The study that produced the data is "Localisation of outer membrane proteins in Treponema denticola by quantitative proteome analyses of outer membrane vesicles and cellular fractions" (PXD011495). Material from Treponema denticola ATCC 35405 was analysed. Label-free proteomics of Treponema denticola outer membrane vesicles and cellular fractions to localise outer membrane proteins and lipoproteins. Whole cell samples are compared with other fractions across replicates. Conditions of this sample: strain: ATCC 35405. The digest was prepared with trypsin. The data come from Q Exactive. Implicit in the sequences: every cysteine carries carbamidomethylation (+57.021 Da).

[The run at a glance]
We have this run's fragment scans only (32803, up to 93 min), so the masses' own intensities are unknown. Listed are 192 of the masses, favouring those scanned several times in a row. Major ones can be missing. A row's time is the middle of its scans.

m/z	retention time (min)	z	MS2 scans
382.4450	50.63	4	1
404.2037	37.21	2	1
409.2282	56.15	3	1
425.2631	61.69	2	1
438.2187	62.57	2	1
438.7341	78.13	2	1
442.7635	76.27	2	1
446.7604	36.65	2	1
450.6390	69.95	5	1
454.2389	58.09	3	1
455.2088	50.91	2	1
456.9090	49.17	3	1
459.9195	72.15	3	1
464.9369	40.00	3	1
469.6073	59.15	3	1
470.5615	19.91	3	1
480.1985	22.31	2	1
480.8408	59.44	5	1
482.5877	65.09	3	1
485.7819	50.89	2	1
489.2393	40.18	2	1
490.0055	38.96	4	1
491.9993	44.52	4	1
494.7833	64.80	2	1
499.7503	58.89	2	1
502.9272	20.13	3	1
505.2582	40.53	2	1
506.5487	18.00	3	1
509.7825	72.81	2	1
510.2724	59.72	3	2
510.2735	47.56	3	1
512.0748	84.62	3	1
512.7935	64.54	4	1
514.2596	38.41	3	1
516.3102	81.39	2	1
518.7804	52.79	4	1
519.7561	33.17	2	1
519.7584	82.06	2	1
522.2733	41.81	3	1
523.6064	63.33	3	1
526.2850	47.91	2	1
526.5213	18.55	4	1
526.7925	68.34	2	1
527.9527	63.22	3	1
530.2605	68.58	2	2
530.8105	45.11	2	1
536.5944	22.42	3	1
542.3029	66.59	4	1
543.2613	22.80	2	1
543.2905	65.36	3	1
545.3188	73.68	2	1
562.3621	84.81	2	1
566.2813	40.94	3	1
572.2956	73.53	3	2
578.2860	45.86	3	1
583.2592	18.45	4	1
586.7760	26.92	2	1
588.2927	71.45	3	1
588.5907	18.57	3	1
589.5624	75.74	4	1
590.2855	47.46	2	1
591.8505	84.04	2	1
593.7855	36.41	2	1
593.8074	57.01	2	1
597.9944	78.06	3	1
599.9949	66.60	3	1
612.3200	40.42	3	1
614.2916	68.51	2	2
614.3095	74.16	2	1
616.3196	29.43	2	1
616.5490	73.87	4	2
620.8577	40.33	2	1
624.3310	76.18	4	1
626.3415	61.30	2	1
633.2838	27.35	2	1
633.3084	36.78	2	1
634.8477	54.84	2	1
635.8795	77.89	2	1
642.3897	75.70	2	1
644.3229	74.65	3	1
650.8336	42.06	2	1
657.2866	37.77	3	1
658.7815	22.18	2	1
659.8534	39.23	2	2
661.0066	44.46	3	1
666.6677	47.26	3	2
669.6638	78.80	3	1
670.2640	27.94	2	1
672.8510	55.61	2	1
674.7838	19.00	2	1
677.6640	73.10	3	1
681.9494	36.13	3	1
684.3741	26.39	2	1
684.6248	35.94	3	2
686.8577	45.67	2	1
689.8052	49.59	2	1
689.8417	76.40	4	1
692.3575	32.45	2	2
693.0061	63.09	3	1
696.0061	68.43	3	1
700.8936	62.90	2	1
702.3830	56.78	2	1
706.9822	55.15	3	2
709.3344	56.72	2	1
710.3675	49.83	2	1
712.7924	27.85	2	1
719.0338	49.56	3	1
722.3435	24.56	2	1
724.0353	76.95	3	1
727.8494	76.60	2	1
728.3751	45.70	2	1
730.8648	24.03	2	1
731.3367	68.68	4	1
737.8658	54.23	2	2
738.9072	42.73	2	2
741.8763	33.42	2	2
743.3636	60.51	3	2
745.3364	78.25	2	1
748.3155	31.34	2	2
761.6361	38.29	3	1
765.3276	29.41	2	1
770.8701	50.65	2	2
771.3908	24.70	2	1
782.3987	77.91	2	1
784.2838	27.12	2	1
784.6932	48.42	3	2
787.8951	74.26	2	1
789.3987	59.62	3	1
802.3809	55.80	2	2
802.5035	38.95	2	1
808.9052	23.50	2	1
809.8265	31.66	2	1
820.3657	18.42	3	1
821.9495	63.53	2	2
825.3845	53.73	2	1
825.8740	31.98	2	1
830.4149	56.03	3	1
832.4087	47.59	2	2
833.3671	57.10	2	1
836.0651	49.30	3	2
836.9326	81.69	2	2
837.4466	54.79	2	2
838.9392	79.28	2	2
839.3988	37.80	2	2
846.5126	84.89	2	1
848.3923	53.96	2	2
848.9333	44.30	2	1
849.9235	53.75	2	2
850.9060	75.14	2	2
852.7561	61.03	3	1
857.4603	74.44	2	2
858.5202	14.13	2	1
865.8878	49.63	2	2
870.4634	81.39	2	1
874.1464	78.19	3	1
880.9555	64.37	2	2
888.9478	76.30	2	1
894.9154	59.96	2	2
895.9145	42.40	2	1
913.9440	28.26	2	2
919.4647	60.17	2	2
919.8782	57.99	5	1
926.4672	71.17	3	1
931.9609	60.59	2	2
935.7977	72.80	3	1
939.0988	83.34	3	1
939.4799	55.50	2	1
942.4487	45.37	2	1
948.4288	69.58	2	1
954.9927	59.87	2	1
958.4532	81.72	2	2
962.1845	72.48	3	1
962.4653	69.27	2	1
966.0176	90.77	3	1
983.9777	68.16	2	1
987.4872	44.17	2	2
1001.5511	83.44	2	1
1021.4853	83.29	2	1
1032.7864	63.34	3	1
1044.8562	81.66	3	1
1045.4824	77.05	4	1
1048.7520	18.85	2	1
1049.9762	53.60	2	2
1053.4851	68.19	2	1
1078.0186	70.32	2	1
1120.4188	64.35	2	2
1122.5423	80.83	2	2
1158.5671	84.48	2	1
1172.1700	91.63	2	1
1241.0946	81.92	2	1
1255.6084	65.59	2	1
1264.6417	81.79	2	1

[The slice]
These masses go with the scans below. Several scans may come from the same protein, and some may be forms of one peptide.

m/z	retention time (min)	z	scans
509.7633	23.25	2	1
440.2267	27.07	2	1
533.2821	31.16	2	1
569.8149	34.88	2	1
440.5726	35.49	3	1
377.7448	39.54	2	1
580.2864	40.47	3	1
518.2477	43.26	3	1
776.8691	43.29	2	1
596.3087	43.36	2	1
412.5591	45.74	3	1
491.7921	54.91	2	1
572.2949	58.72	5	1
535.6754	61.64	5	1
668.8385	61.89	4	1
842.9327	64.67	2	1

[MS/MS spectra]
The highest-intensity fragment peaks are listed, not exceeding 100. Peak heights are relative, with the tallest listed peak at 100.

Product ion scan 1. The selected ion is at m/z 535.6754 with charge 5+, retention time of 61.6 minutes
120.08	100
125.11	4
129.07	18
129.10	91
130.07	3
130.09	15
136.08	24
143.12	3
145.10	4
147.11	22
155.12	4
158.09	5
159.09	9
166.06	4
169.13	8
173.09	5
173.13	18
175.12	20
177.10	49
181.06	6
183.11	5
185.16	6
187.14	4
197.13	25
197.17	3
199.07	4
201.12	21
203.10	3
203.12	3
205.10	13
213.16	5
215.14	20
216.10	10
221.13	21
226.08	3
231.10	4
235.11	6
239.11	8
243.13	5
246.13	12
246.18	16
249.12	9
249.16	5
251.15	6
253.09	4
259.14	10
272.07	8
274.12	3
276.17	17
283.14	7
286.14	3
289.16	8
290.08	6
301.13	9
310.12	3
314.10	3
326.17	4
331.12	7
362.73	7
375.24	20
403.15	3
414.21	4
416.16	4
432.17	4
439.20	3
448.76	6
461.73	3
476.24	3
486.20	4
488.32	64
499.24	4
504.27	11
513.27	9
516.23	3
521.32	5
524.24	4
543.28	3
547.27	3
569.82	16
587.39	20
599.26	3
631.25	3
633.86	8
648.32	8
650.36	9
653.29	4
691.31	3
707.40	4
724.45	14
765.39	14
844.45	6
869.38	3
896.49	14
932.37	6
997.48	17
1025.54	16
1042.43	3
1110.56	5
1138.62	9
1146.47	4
Peak identities: 120.08 immonium F, 488.32 y_4, 136.08 immonium Y, 201.12 b_2, 175.12 y_1, 587.39 y_5, 375.24 y_3, 215.14 int IE-CO, 173.13 a_2, 276.17 y_2, 1025.54 y_9, 569.82 y_10++, 724.45 y_6, 896.49 y_8, 504.27 y_9-H2O++, 216.10 int SQ, 259.14 y_2-NH3, 1138.62 y_10, 301.13 int YH, 513.27 y_9++, 633.86 y_11++, 239.11 int HT, 331.12 int SQD, 362.73 y_6++, 185.16 int VL-CO, 183.11 b_2-H2O, 158.09 y_1-NH3, 243.13 int IE, 213.16 int VL, 231.10 int TE, 707.40 y_12++, 416.16 int DYH, 253.09 int DH, 203.10 int TE-CO, 286.14 int AVD, 310.12 int GDH
Candidate sequences:
1. LSQDYHTEAVDFKIEGDHVLVTR via the M+2 peak | 99%

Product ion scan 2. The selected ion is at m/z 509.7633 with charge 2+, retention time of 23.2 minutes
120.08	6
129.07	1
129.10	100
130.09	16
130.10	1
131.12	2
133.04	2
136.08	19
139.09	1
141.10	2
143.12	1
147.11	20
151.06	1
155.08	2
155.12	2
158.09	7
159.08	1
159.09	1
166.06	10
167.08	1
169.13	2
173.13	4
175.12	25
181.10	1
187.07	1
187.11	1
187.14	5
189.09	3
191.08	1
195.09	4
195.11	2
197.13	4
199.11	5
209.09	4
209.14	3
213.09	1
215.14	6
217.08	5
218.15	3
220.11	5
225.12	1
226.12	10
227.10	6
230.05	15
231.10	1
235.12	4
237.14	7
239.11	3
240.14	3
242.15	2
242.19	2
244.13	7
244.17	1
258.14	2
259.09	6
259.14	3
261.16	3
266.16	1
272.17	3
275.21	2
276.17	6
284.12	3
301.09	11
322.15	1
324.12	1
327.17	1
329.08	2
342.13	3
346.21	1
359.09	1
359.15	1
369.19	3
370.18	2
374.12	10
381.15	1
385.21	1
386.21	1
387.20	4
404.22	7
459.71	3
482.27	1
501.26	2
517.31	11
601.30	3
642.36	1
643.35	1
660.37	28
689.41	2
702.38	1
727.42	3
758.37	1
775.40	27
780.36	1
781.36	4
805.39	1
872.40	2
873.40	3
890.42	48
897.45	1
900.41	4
Peak identities: 890.42 y_7, 660.37 y_5, 775.40 y_6, 175.12 y_1, 517.31 y_4, 226.12 b_2-H2O, 374.12 int DDE[Methyl], 244.13 b_2, 404.22 y_3, 158.09 y_1-NH3, 276.17 y_2, 227.10 b_2-NH3, 387.20 y_3-NH3, 873.40 y_7-NH3, 342.13 b_3-NH3, 259.14 y_2-NH3, 872.40 y_7-H2O, 758.37 y_6-NH3, 643.35 y_5-NH3, 386.21 y_3-H2O, 359.15 b_3, 385.21 int E[Methyl]LQ, 642.36 y_5-H2O
Candidate sequences:
1. KDDE[Methyl]LQTR | 90%

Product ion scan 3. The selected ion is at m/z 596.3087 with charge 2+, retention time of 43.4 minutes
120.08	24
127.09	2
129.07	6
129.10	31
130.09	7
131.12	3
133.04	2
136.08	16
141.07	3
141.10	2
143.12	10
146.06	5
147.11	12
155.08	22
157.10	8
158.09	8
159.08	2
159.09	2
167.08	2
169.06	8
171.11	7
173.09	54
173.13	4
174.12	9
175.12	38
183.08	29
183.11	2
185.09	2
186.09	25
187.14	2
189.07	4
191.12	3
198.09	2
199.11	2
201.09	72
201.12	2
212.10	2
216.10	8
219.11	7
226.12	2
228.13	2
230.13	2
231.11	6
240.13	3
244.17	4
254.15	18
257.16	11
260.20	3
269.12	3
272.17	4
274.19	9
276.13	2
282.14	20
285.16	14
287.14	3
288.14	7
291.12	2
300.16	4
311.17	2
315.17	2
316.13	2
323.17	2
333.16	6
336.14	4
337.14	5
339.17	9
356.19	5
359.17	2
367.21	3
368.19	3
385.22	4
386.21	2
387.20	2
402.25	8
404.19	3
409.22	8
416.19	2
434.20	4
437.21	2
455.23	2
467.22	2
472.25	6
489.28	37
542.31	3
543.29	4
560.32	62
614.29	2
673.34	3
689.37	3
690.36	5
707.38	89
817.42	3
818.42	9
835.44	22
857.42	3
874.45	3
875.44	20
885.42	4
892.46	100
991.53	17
Peak identities: 892.46 y_8, 707.38 y_6, 201.09 b_2, 560.32 y_5, 173.09 a_2, 175.12 y_1, 489.28 y_4, 129.10 int VG-CO, 183.08 b_2-H2O, 186.09 int GQ, 120.08 immonium F, 835.44 y_7, 875.44 y_8-NH3, 282.14 b_3-H2O, 991.53 y_9, 285.16 int VGQ, 257.16 y_2-NH3, 143.12 int AV-CO, 818.42 y_7-NH3, 274.19 y_2, 339.17 b_4-H2O, 157.10 int VG, 216.10 int SQ, 402.25 y_3, 409.22 y_7-H2O++, 158.09 y_1-NH3, 219.11 int FA, 171.11 int AV, 333.16 int GQF, 472.25 y_4-NH3, 690.36 y_6-NH3, 356.19 int AVGQ, 385.22 y_3-NH3, 300.16 b_3, 434.20 int QFAS, 543.29 y_5-NH3, 269.12 int ASQ-H2O, 874.45 y_8-H2O, 287.14 int ASQ, 141.07 int AS-H2O, 542.31 y_5-H2O, 817.42 y_7-H2O, 191.12 int FA-CO, 404.19 int GQFA, 689.37 y_6-H2O, 315.17 int SQV, 467.22 b_5-H2O, 228.13 int QV, 614.29 b_6-H2O, 159.08 int AS, 198.09 int SQ-H2O, 386.21 int ASQV, 276.13 int QF
Candidate sequences:
1. EAVGQFASQVR | 99%

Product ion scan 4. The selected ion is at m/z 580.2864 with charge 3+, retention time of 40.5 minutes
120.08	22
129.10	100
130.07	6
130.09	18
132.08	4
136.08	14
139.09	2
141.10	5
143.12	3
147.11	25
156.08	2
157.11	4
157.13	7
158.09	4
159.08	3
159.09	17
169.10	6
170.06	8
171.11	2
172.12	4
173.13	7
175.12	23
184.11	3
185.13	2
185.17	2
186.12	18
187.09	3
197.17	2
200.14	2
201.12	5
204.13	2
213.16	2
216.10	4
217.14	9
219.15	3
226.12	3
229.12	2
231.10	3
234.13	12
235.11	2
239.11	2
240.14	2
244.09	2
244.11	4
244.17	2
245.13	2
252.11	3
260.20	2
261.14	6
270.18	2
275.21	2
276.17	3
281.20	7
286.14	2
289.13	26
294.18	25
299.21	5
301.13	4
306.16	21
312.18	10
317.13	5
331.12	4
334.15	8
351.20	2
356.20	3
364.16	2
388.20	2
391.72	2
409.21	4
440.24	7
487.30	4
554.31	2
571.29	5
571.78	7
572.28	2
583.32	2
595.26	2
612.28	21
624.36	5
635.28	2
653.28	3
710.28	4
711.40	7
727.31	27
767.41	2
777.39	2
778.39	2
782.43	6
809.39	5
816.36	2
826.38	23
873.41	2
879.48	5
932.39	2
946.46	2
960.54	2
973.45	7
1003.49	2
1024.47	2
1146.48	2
Peak identities: 129.10 y_1-H2O, 147.11 y_1, 294.18 y_2, 120.08 immonium F, 306.16 b_6-H2O++, 130.09 y_1-NH3, 186.12 b_2, 136.08 immonium Y, 281.20 b_3-H2O, 169.10 b_2-NH3, 299.21 b_3, 141.10 b_3-H2O++, 331.12 int SQD, 409.21 y_3, 276.17 y_2-H2O, 946.46 y_8, 286.14 int AVD
Candidate sequences:
1. GKLSQDYHTEAVDFK via the M+1 peak | 99%

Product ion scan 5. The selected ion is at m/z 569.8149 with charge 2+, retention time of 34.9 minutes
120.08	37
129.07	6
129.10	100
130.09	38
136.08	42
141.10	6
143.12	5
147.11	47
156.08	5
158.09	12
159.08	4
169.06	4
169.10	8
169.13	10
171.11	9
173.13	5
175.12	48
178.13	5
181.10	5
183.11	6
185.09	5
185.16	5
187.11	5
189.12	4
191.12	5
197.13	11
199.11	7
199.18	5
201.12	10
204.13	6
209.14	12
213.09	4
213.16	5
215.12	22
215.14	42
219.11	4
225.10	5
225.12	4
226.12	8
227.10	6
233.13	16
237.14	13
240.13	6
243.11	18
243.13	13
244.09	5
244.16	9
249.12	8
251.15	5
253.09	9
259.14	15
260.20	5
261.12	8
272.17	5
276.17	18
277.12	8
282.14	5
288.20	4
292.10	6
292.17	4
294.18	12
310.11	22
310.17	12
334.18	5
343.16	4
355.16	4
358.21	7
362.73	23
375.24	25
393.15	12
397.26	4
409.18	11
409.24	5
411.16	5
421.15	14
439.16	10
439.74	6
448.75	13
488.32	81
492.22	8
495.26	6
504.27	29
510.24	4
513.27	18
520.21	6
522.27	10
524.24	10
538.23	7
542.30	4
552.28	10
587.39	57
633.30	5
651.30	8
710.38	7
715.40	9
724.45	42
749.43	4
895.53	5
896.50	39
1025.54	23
Peak identities: 488.32 y_4, 587.39 y_5, 175.12 y_1, 215.14 a_2, 724.45 y_6, 896.50 y_8, 504.27 y_9-H2O++, 375.24 y_3, 1025.54 y_9, 362.73 y_6++, 310.11 int GDH, 276.17 y_2, 513.27 y_9++, 259.14 y_2-NH3, 243.13 b_2, 448.75 y_8++, 158.09 y_1-NH3, 409.18 int GDHV, 439.16 int EGDH, 358.21 y_3-NH3, 439.74 y_8-H2O++, 633.30 b_6-H2O, 282.14 b_3-H2O, 225.12 b_2-H2O
Candidate sequences:
1. IEGDHVLVTR | 99%

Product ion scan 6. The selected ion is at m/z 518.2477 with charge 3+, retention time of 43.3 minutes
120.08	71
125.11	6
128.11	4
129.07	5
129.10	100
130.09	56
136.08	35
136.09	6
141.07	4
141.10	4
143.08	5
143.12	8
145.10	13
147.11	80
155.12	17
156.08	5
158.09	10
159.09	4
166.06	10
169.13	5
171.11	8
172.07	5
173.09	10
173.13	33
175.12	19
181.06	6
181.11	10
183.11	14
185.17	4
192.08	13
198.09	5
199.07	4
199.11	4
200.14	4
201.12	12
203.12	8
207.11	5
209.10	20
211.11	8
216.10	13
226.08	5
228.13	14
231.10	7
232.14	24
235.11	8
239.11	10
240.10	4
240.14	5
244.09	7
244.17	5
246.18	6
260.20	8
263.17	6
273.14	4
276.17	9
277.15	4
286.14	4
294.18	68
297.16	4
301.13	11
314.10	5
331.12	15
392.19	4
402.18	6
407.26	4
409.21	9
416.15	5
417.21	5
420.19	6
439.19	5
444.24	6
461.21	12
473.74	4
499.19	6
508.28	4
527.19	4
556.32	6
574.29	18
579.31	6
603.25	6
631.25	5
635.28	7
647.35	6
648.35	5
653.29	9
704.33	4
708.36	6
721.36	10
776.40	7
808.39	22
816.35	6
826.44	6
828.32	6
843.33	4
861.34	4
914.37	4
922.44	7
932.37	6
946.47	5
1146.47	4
Peak identities: 129.10 y_1-H2O, 147.11 y_1, 120.08 immonium F, 294.18 y_2, 130.09 y_1-NH3, 136.08 immonium Y, 173.13 a_2, 331.12 int SQD, 183.11 b_2-H2O, 201.12 b_2, 276.17 y_2-H2O, 409.21 y_3, 708.36 y_6, 579.31 y_5, 402.18 int YHT, 416.15 int DYH, 473.74 y_8++, 286.14 int AVD, 508.28 y_4, 277.15 y_2-NH3
Candidate sequences:
1. LSQDYHTEAVDFK | 99%

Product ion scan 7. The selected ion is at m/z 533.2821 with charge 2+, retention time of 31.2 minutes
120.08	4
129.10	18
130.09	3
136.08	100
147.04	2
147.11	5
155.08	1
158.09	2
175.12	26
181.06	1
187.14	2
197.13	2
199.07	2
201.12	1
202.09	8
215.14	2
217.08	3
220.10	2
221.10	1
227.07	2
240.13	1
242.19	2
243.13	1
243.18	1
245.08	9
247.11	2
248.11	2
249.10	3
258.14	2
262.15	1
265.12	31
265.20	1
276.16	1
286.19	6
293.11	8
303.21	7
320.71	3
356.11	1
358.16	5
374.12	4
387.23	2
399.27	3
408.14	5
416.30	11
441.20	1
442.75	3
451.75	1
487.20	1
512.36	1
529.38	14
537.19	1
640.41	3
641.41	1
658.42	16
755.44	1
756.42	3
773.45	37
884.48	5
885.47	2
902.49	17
Peak identities: 136.08 immonium Y, 773.45 y_6, 265.12 a_2, 175.12 y_1, 902.49 y_7, 658.42 y_5, 529.38 y_4, 416.30 y_3, 245.08 int ED, 293.11 b_2, 303.21 y_2, 286.19 y_2-NH3, 408.14 b_3, 358.16 int DEI, 884.48 y_7-H2O, 374.12 int EDE, 217.08 int ED-CO, 399.27 y_3-NH3, 756.42 y_6-NH3, 640.41 y_5-H2O, 442.75 y_7-H2O++, 320.71 y_5-H2O++, 158.09 y_1-NH3, 215.14 int EI-CO, 387.23 y_6++, 242.19 int IK, 885.47 y_7-NH3, 227.07 int ED-H2O, 356.11 int EDE-H2O, 265.20 y_4++, 755.44 y_6-H2O, 243.13 int EI, 451.75 y_7++, 512.36 y_4-NH3, 487.20 int EDEI, 537.19 b_4
Candidate sequences:
1. YEDEIIKR | 99%

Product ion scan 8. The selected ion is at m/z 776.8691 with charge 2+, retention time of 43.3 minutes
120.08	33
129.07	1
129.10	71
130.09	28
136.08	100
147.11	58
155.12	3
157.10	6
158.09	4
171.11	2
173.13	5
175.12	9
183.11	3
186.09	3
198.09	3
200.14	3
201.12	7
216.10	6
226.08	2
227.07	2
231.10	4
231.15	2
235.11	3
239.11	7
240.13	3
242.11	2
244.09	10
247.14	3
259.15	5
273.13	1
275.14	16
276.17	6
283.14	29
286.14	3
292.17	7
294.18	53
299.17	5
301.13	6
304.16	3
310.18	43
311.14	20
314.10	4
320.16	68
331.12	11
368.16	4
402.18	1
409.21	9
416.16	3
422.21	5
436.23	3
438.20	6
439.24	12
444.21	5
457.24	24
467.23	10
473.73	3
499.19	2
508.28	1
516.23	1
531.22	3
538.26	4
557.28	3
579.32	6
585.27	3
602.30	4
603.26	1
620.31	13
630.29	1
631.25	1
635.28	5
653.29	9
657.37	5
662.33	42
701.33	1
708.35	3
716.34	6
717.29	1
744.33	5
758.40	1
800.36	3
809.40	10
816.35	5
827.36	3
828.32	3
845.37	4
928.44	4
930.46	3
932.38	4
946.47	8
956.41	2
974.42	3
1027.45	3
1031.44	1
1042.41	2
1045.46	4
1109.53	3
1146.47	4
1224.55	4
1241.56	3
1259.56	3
Same neutral mass as scan 6, at another charge and at about the same time. Shared peaks include scan 6's b_2, y_1, y_2, y_3, y_4, y_5, y_6 and y_8++.
Peak identities: 136.08 immonium Y, 129.10 y_1-H2O, 147.11 y_1, 294.18 y_2, 120.08 immonium F, 130.09 y_1-NH3, 331.12 int SQD, 809.40 y_7, 409.21 y_3, 946.47 y_8, 201.12 b_2, 716.34 a_6, 579.32 y_5, 276.17 y_2-H2O, 173.13 a_2, 744.33 b_6, 444.21 b_4, 368.16 int HTE, 845.37 b_7, 1224.55 y_10, 1045.46 b_9, 928.44 y_8-H2O, 708.35 y_6, 531.22 int YHTE, 974.42 b_8, 183.11 b_2-H2O, 473.73 y_8++, 827.36 b_7-H2O, 1027.45 b_9-H2O, 1241.56 b_11-H2O, 416.16 int DYH, 1109.53 y_9, 1259.56 b_11, 286.14 int AVD, 956.41 b_8-H2O, 508.28 y_4, 402.18 int YHT
Candidate sequences:
1. LSQDYHTEAVDFK | 99%

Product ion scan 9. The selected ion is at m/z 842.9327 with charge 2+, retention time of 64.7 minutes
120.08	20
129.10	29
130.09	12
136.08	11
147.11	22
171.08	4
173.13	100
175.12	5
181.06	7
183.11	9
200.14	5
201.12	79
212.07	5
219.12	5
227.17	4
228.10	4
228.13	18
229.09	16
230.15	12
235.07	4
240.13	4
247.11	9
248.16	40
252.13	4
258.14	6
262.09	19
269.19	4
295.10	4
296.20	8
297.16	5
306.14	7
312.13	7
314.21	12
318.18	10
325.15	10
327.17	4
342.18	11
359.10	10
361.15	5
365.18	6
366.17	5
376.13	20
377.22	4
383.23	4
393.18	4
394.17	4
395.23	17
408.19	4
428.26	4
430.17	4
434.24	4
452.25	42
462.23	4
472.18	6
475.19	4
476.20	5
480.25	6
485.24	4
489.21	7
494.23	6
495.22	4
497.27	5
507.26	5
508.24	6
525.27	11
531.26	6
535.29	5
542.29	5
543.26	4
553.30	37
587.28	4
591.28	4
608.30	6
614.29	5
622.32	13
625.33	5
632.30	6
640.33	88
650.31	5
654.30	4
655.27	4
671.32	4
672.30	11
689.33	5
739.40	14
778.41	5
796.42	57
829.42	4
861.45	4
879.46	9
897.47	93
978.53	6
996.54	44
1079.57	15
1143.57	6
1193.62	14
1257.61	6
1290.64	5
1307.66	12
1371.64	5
Peak identities: 173.13 a_2, 897.47 y_9, 640.33 y_6, 201.12 b_2, 796.42 y_8, 996.54 y_10, 452.25 y_4, 248.16 y_2, 553.30 y_5, 129.10 y_1-H2O, 147.11 y_1, 376.13 int NNM[Oxidation], 120.08 immonium F, 262.09 int NM[Oxidation], 228.13 int LN, 395.23 y_3, 229.09 int NN, 1079.57 y_11-CH4SO, 1193.62 y_12-CH4SO, 739.40 y_7, 622.32 y_6-H2O, 314.21 b_3, 230.15 y_2-H2O, 130.09 y_1-NH3, 1307.66 y_13-CH4SO, 342.18 int LNN, 525.27 b_5-NH3, 672.30 b_6-NH3, 183.11 b_2-H2O, 247.11 int M[Oxidation]V, 879.46 y_9-H2O, 296.20 b_3-H2O, 306.14 int TGF, 489.21 int LNNM[Oxidation], 1143.57 y_11, 258.14 int VTG, 1257.61 y_12, 978.53 y_10-H2O, 542.29 b_5, 778.41 y_8-H2O, 200.14 int LN-CO, 535.29 y_5-H2O, 219.12 int M[Oxidation]V-CO, 1290.64 b_13, 625.33 b_6-CH4SO, 689.33 b_6, 361.15 int NM[Oxidation]V, 240.13 int VTG-H2O, 434.24 y_4-H2O, 393.18 int STGF, 671.32 b_6-H2O, 227.17 int LL, 475.19 int NNM[Oxidation]V, 377.22 y_3-H2O
Candidate sequences:
1. SLLNNM[Oxidation]VTGVSTGFTK | 99%

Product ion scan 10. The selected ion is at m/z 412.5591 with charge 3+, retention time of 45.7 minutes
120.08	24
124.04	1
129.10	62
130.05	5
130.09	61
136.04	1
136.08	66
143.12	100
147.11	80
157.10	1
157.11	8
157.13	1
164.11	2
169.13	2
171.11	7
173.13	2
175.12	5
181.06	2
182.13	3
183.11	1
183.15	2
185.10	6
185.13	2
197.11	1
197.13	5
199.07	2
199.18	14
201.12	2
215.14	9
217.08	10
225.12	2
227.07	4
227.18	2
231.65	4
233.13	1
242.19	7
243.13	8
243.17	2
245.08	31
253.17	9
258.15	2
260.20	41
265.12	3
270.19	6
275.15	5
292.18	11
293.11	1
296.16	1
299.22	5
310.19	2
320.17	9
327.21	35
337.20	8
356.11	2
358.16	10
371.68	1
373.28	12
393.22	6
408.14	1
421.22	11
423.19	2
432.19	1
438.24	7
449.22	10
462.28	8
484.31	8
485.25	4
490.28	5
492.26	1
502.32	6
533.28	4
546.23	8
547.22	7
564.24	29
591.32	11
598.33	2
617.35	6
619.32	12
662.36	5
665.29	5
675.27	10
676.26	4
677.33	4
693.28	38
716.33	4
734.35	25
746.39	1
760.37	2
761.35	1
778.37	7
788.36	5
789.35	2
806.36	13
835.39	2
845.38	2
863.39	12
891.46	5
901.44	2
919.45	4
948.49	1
Peak identities: 143.12 a_2, 147.11 y_1, 136.08 immonium Y, 129.10 y_1-H2O, 130.09 y_1-NH3, 260.20 y_2, 327.21 b_3, 245.08 int ED, 564.24 int RYED, 734.35 b_6, 199.18 int II-CO, 863.39 b_7, 373.28 y_3, 619.32 b_5, 292.18 int RY-CO, 591.32 a_5, 449.22 int RYE, 217.08 int ED-CO, 358.16 int DEI, 215.14 int EI-CO, 320.17 int RY, 462.28 a_4, 484.31 y_4-H2O, 243.13 int EI, 171.11 b_2, 242.19 y_2-H2O, 502.32 y_4, 617.35 y_5, 270.19 int IR, 299.22 a_3, 490.28 b_4, 716.33 b_6-H2O, 533.28 y_8++, 227.07 int ED-H2O, 265.12 int YE-CO, 835.39 a_7, 164.11 b_3++, 227.18 int II, 845.38 b_7-H2O, 310.19 b_3-NH3, 225.12 int EI-H2O, 423.19 b_7-H2O++, 243.17 y_2-NH3, 293.11 int YE, 408.14 int YED, 746.39 y_6
Candidate sequences:
1. GIRYEDEIIK | 99%

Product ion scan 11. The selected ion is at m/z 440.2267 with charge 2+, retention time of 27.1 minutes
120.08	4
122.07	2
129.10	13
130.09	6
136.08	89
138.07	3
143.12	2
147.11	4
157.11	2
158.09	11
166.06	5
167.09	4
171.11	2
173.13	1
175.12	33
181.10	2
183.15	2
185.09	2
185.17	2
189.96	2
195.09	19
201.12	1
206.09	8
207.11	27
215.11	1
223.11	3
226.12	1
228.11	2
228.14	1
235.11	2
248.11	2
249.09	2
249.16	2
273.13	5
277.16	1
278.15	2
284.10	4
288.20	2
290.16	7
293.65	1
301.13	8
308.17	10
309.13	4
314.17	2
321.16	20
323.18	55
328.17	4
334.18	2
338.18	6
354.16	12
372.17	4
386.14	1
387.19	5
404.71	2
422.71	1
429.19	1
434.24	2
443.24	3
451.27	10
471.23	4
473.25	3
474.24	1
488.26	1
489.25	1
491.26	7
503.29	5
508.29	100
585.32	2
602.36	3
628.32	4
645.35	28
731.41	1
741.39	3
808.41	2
Peak identities: 508.29 y_4, 136.08 immonium Y, 323.18 y_5++, 175.12 y_1, 645.35 y_5, 207.11 a_2, 321.16 y_2-NH3, 195.09 int HG, 354.16 b_3-H2O, 158.09 y_1-NH3, 308.17 int HGL, 451.27 y_3, 301.13 int YH, 206.09 b_4-H2O++, 491.26 y_4-NH3, 338.18 y_2, 273.13 int YH-CO, 471.23 int YHGL, 628.32 y_5-NH3, 372.17 b_3, 167.09 int HG-CO, 171.11 int GL, 143.12 int GL-CO, 235.11 b_2, 157.11 y_1-H2O, 334.18 int GLY, 434.24 y_3-NH3, 249.16 int LY-CO, 808.41 y_6, 404.71 y_6++, 277.16 int LY, 429.19 b_4
Candidate sequences:
1. AYHGLYR | 99%

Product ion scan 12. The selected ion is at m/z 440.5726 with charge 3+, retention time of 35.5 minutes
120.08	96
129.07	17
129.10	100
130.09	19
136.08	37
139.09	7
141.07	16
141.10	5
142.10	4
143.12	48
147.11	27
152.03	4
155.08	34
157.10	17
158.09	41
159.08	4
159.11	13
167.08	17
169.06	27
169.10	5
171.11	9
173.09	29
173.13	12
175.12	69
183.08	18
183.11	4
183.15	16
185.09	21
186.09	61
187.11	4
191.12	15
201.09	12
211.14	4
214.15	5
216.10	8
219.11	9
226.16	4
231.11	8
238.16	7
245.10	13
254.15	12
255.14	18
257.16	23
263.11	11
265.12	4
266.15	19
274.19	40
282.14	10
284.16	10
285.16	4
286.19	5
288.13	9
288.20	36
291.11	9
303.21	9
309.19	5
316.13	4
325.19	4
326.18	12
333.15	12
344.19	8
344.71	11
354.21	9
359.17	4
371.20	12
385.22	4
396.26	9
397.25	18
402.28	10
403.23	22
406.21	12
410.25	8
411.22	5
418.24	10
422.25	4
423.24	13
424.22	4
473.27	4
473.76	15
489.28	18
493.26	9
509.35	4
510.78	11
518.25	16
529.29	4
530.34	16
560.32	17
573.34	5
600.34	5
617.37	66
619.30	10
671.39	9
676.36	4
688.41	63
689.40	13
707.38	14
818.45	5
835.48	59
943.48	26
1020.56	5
Compared with scan 3, this peptide measures about 128.09 Da heavier. Shared peaks include scan 3's b_2. Moved by the same mass: that scan's y_1 to 303.21 (y_2 here), y_2 to 402.28 (y_3 here), y_3 to 530.34 (y_4 here), y_4 to 617.37 (y_5 here), y_5 to 688.41 (y_6 here).
Peak identities: 129.10 y_1-H2O, 120.08 immonium F, 617.37 y_5, 688.41 y_6, 835.48 y_7, 173.09 a_2, 147.11 y_1, 257.16 y_4-NH3++, 130.09 y_1-NH3, 183.08 b_2-H2O, 560.32 y_10++, 530.34 y_4, 473.76 y_8-NH3++, 201.09 b_2, 333.15 int GQF, 344.71 y_6++, 510.78 y_9++, 418.24 y_7++, 402.28 y_3, 282.14 b_3-H2O, 671.39 y_6-NH3, 303.21 y_2, 286.19 y_2-NH3, 309.19 y_5++, 818.45 y_7-NH3, 600.34 y_5-NH3, 1020.56 y_9, 473.27 y_8-H2O++, 285.16 int VGQ
Candidate sequences:
1. EAVGQFASQVRK | 99%

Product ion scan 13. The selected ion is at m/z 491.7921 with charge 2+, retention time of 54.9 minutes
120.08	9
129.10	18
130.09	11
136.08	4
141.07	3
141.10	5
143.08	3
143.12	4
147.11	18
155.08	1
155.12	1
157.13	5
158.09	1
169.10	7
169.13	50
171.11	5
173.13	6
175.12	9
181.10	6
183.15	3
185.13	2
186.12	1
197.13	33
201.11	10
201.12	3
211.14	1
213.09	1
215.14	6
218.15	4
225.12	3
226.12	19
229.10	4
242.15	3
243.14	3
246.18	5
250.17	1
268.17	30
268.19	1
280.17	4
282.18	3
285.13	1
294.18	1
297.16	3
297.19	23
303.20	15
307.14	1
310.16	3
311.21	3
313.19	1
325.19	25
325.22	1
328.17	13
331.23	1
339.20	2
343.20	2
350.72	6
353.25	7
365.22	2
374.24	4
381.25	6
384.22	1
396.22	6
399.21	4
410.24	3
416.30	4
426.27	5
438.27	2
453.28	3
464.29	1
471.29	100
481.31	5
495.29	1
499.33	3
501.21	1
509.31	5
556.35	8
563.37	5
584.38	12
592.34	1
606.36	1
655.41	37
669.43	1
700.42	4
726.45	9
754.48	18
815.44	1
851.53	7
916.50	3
Peak identities: 471.29 y_5, 655.41 y_7, 268.17 int PVA, 325.19 int PAGV, 226.12 int PAG, 129.10 y_1-H2O, 754.48 y_8, 147.11 y_1, 303.20 y_3, 328.17 b_3, 584.38 y_6, 130.09 y_1-NH3, 201.11 a_2, 851.53 y_9, 381.25 int PVAI, 426.27 y_9++, 246.18 y_2, 229.10 b_2, 374.24 y_4, 399.21 b_4, 282.18 int AIP, 310.16 b_3-H2O, 339.20 int IPAG
Candidate sequences:
1. MPVAIPAGVK | 99%
Probable second peptide in the scan: AAIGLGPALAK, 2+, precursor 491.31. Ions: 143.08 b_2, 218.15 y_2, 313.19 b_4, 331.23 y_3, 499.33 y_5, 556.35 y_6, 669.43 y_7, 726.45 y_8

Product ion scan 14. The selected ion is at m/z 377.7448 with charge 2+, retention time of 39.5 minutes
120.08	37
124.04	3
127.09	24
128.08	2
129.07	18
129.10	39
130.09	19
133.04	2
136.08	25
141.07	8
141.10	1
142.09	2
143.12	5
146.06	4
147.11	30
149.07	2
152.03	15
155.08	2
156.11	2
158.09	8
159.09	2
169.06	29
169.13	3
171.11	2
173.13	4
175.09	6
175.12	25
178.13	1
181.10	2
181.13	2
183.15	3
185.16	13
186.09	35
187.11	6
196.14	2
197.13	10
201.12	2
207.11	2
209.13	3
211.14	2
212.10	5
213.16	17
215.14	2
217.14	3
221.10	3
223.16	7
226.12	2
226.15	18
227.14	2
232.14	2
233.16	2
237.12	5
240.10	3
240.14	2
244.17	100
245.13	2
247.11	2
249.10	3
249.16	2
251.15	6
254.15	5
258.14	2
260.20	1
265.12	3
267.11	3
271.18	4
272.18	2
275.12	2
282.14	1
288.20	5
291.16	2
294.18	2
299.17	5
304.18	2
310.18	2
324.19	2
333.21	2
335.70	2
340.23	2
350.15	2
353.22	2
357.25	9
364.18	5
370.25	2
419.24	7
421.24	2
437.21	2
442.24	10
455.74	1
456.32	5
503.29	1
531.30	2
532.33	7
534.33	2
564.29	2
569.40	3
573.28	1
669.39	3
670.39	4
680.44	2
Peak identities: 244.17 y_2, 129.10 y_1-H2O, 186.09 b_2, 147.11 y_1, 169.06 b_2-NH3, 130.09 y_1-NH3, 226.15 y_2-H2O, 357.25 y_3, 158.09 a_2, 299.17 b_3, 456.32 y_4, 271.18 a_3, 569.40 y_5, 227.14 y_2-NH3, 340.23 y_3-NH3, 680.44 y_6-NH3, 282.14 b_3-NH3
Candidate sequences:
1. GQIVIPK | 98%

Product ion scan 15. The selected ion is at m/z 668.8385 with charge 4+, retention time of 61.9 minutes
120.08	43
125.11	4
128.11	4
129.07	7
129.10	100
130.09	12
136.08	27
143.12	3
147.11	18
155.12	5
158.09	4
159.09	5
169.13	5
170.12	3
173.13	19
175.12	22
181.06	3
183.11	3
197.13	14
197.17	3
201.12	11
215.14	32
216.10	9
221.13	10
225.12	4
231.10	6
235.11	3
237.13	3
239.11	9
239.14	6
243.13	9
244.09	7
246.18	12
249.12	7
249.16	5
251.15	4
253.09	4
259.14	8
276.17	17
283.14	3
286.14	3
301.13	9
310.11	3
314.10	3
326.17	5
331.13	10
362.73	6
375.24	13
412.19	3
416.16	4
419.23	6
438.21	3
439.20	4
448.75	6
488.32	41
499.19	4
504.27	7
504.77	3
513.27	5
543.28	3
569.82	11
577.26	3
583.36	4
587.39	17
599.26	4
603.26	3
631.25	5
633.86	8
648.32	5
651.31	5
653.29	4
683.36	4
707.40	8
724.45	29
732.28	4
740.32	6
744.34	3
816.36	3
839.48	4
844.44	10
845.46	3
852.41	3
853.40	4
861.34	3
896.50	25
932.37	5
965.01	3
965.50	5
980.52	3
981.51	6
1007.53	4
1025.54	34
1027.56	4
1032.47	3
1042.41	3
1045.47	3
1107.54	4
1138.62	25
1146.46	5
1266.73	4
Relative to scan 8, this peptide measures about 1119.60 Da heavier. Recurring here: that scan's b_2 and b_6. Moved by the same mass: scan 8's y_1 to 1266.73 (y_11 here).
Peak identities: 120.08 immonium F, 488.32 y_4, 1025.54 y_9, 215.14 int IE-CO, 724.45 y_6, 136.08 immonium Y, 896.50 y_8, 1138.62 y_10, 175.12 y_1, 173.13 a_2, 587.39 y_5, 276.17 y_2, 375.24 y_3, 569.82 y_10++, 201.12 b_2, 331.13 int SQD, 243.13 int IE, 301.13 int YH, 239.11 int HT, 216.10 int SQ, 633.86 y_11++, 707.40 y_12++, 259.14 y_2-NH3, 504.27 y_9-H2O++, 244.09 int QD, 362.73 y_6++, 231.10 int TE, 448.75 y_8++, 513.27 y_9++, 1007.53 y_9-H2O, 1266.73 y_11, 839.48 y_7, 416.16 int DYH, 253.09 int DH, 158.09 y_1-NH3, 225.12 int IE-H2O, 310.11 int GDH, 965.01 y_17++, 183.11 b_2-H2O, 286.14 int AVD, 744.34 b_6, 237.13 int HV
Candidate sequences:
1. LSQDYHTEAVDFKIEGDHVLVTR | 99%

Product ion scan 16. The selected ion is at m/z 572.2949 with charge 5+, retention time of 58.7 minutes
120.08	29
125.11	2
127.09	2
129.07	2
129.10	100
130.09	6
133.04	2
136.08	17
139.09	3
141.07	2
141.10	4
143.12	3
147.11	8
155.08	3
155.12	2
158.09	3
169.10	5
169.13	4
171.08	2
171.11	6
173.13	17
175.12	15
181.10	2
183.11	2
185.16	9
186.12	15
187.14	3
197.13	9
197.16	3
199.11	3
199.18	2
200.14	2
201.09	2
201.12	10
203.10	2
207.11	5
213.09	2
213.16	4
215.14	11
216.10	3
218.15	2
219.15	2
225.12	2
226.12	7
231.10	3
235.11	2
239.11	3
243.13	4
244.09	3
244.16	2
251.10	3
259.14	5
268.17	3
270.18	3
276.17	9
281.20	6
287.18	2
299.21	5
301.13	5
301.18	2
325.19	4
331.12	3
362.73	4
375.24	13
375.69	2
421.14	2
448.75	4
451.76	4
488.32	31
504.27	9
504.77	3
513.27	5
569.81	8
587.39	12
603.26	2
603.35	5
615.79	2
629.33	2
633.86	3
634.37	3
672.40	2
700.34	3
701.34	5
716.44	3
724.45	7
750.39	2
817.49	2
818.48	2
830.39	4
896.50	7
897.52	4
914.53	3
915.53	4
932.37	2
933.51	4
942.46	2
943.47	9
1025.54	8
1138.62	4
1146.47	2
Compared with scan 15, the neutral mass is about 185.11 Da heavier. Recurring here: scan 15's y_6++, y_8, y_8++, y_9, y_9++, y_10, y_10++ and y_11++.
Peak identities: 488.32 y_4, 120.08 immonium F, 136.08 immonium Y, 175.12 y_1, 186.12 b_2, 375.24 y_3, 587.39 y_5, 504.27 y_9-H2O++, 276.17 y_2, 569.81 y_10++, 1025.54 y_9, 896.50 y_8, 724.45 y_6, 281.20 b_3-H2O, 299.21 b_3, 259.14 y_2-NH3, 169.10 b_2-NH3, 513.27 y_9++, 141.10 b_3-H2O++, 1138.62 y_10, 448.75 y_8++, 362.73 y_6++, 158.09 y_1-NH3, 331.12 int SQD, 634.37 y_11++ M+1, 633.86 y_11++, 615.79 b_11++, 629.33 b_6
Candidate sequences:
1. GKLSQDYHTEAVDFKIEGDHVLVTR | 99%

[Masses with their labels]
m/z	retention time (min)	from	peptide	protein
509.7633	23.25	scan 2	KDDE[Methyl]LQTR	rplF
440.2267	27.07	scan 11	AYHGLYR	rplF
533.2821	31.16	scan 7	YEDEIIKR	rplF
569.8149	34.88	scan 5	IEGDHVLVTR	rplF
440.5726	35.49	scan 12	EAVGQFASQVRK	rplF
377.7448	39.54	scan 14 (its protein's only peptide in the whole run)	GQIVIPK	Transcriptional regulator, AbrB family (Q73QU9) (rests on one peptide)
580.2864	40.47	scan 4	GKLSQDYHTEAVDFK via the M+1 peak	rplF
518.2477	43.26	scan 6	LSQDYHTEAVDFK	rplF
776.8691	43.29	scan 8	LSQDYHTEAVDFK	rplF
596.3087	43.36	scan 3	EAVGQFASQVR	rplF
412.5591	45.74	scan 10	GIRYEDEIIK	rplF
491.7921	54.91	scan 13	MPVAIPAGVK	rplF
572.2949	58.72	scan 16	GKLSQDYHTEAVDFKIEGDHVLVTR	rplF
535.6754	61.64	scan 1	LSQDYHTEAVDFKIEGDHVLVTR via the M+2 peak	rplF
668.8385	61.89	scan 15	LSQDYHTEAVDFKIEGDHVLVTR	rplF
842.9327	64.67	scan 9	SLLNNM[Oxidation]VTGVSTGFTK	rplF

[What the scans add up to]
- Scans 1, 2, 3, 4, 5, 6, 7, 8, 9, 10, 11, 12, 13, 15 and 16: 13 peptides of Large ribosomal subunit protein uL6 (rplF, Q73PL7). These scans cover residues 7-16, 31-86, 139-150 and 161-171 of its 179 residues.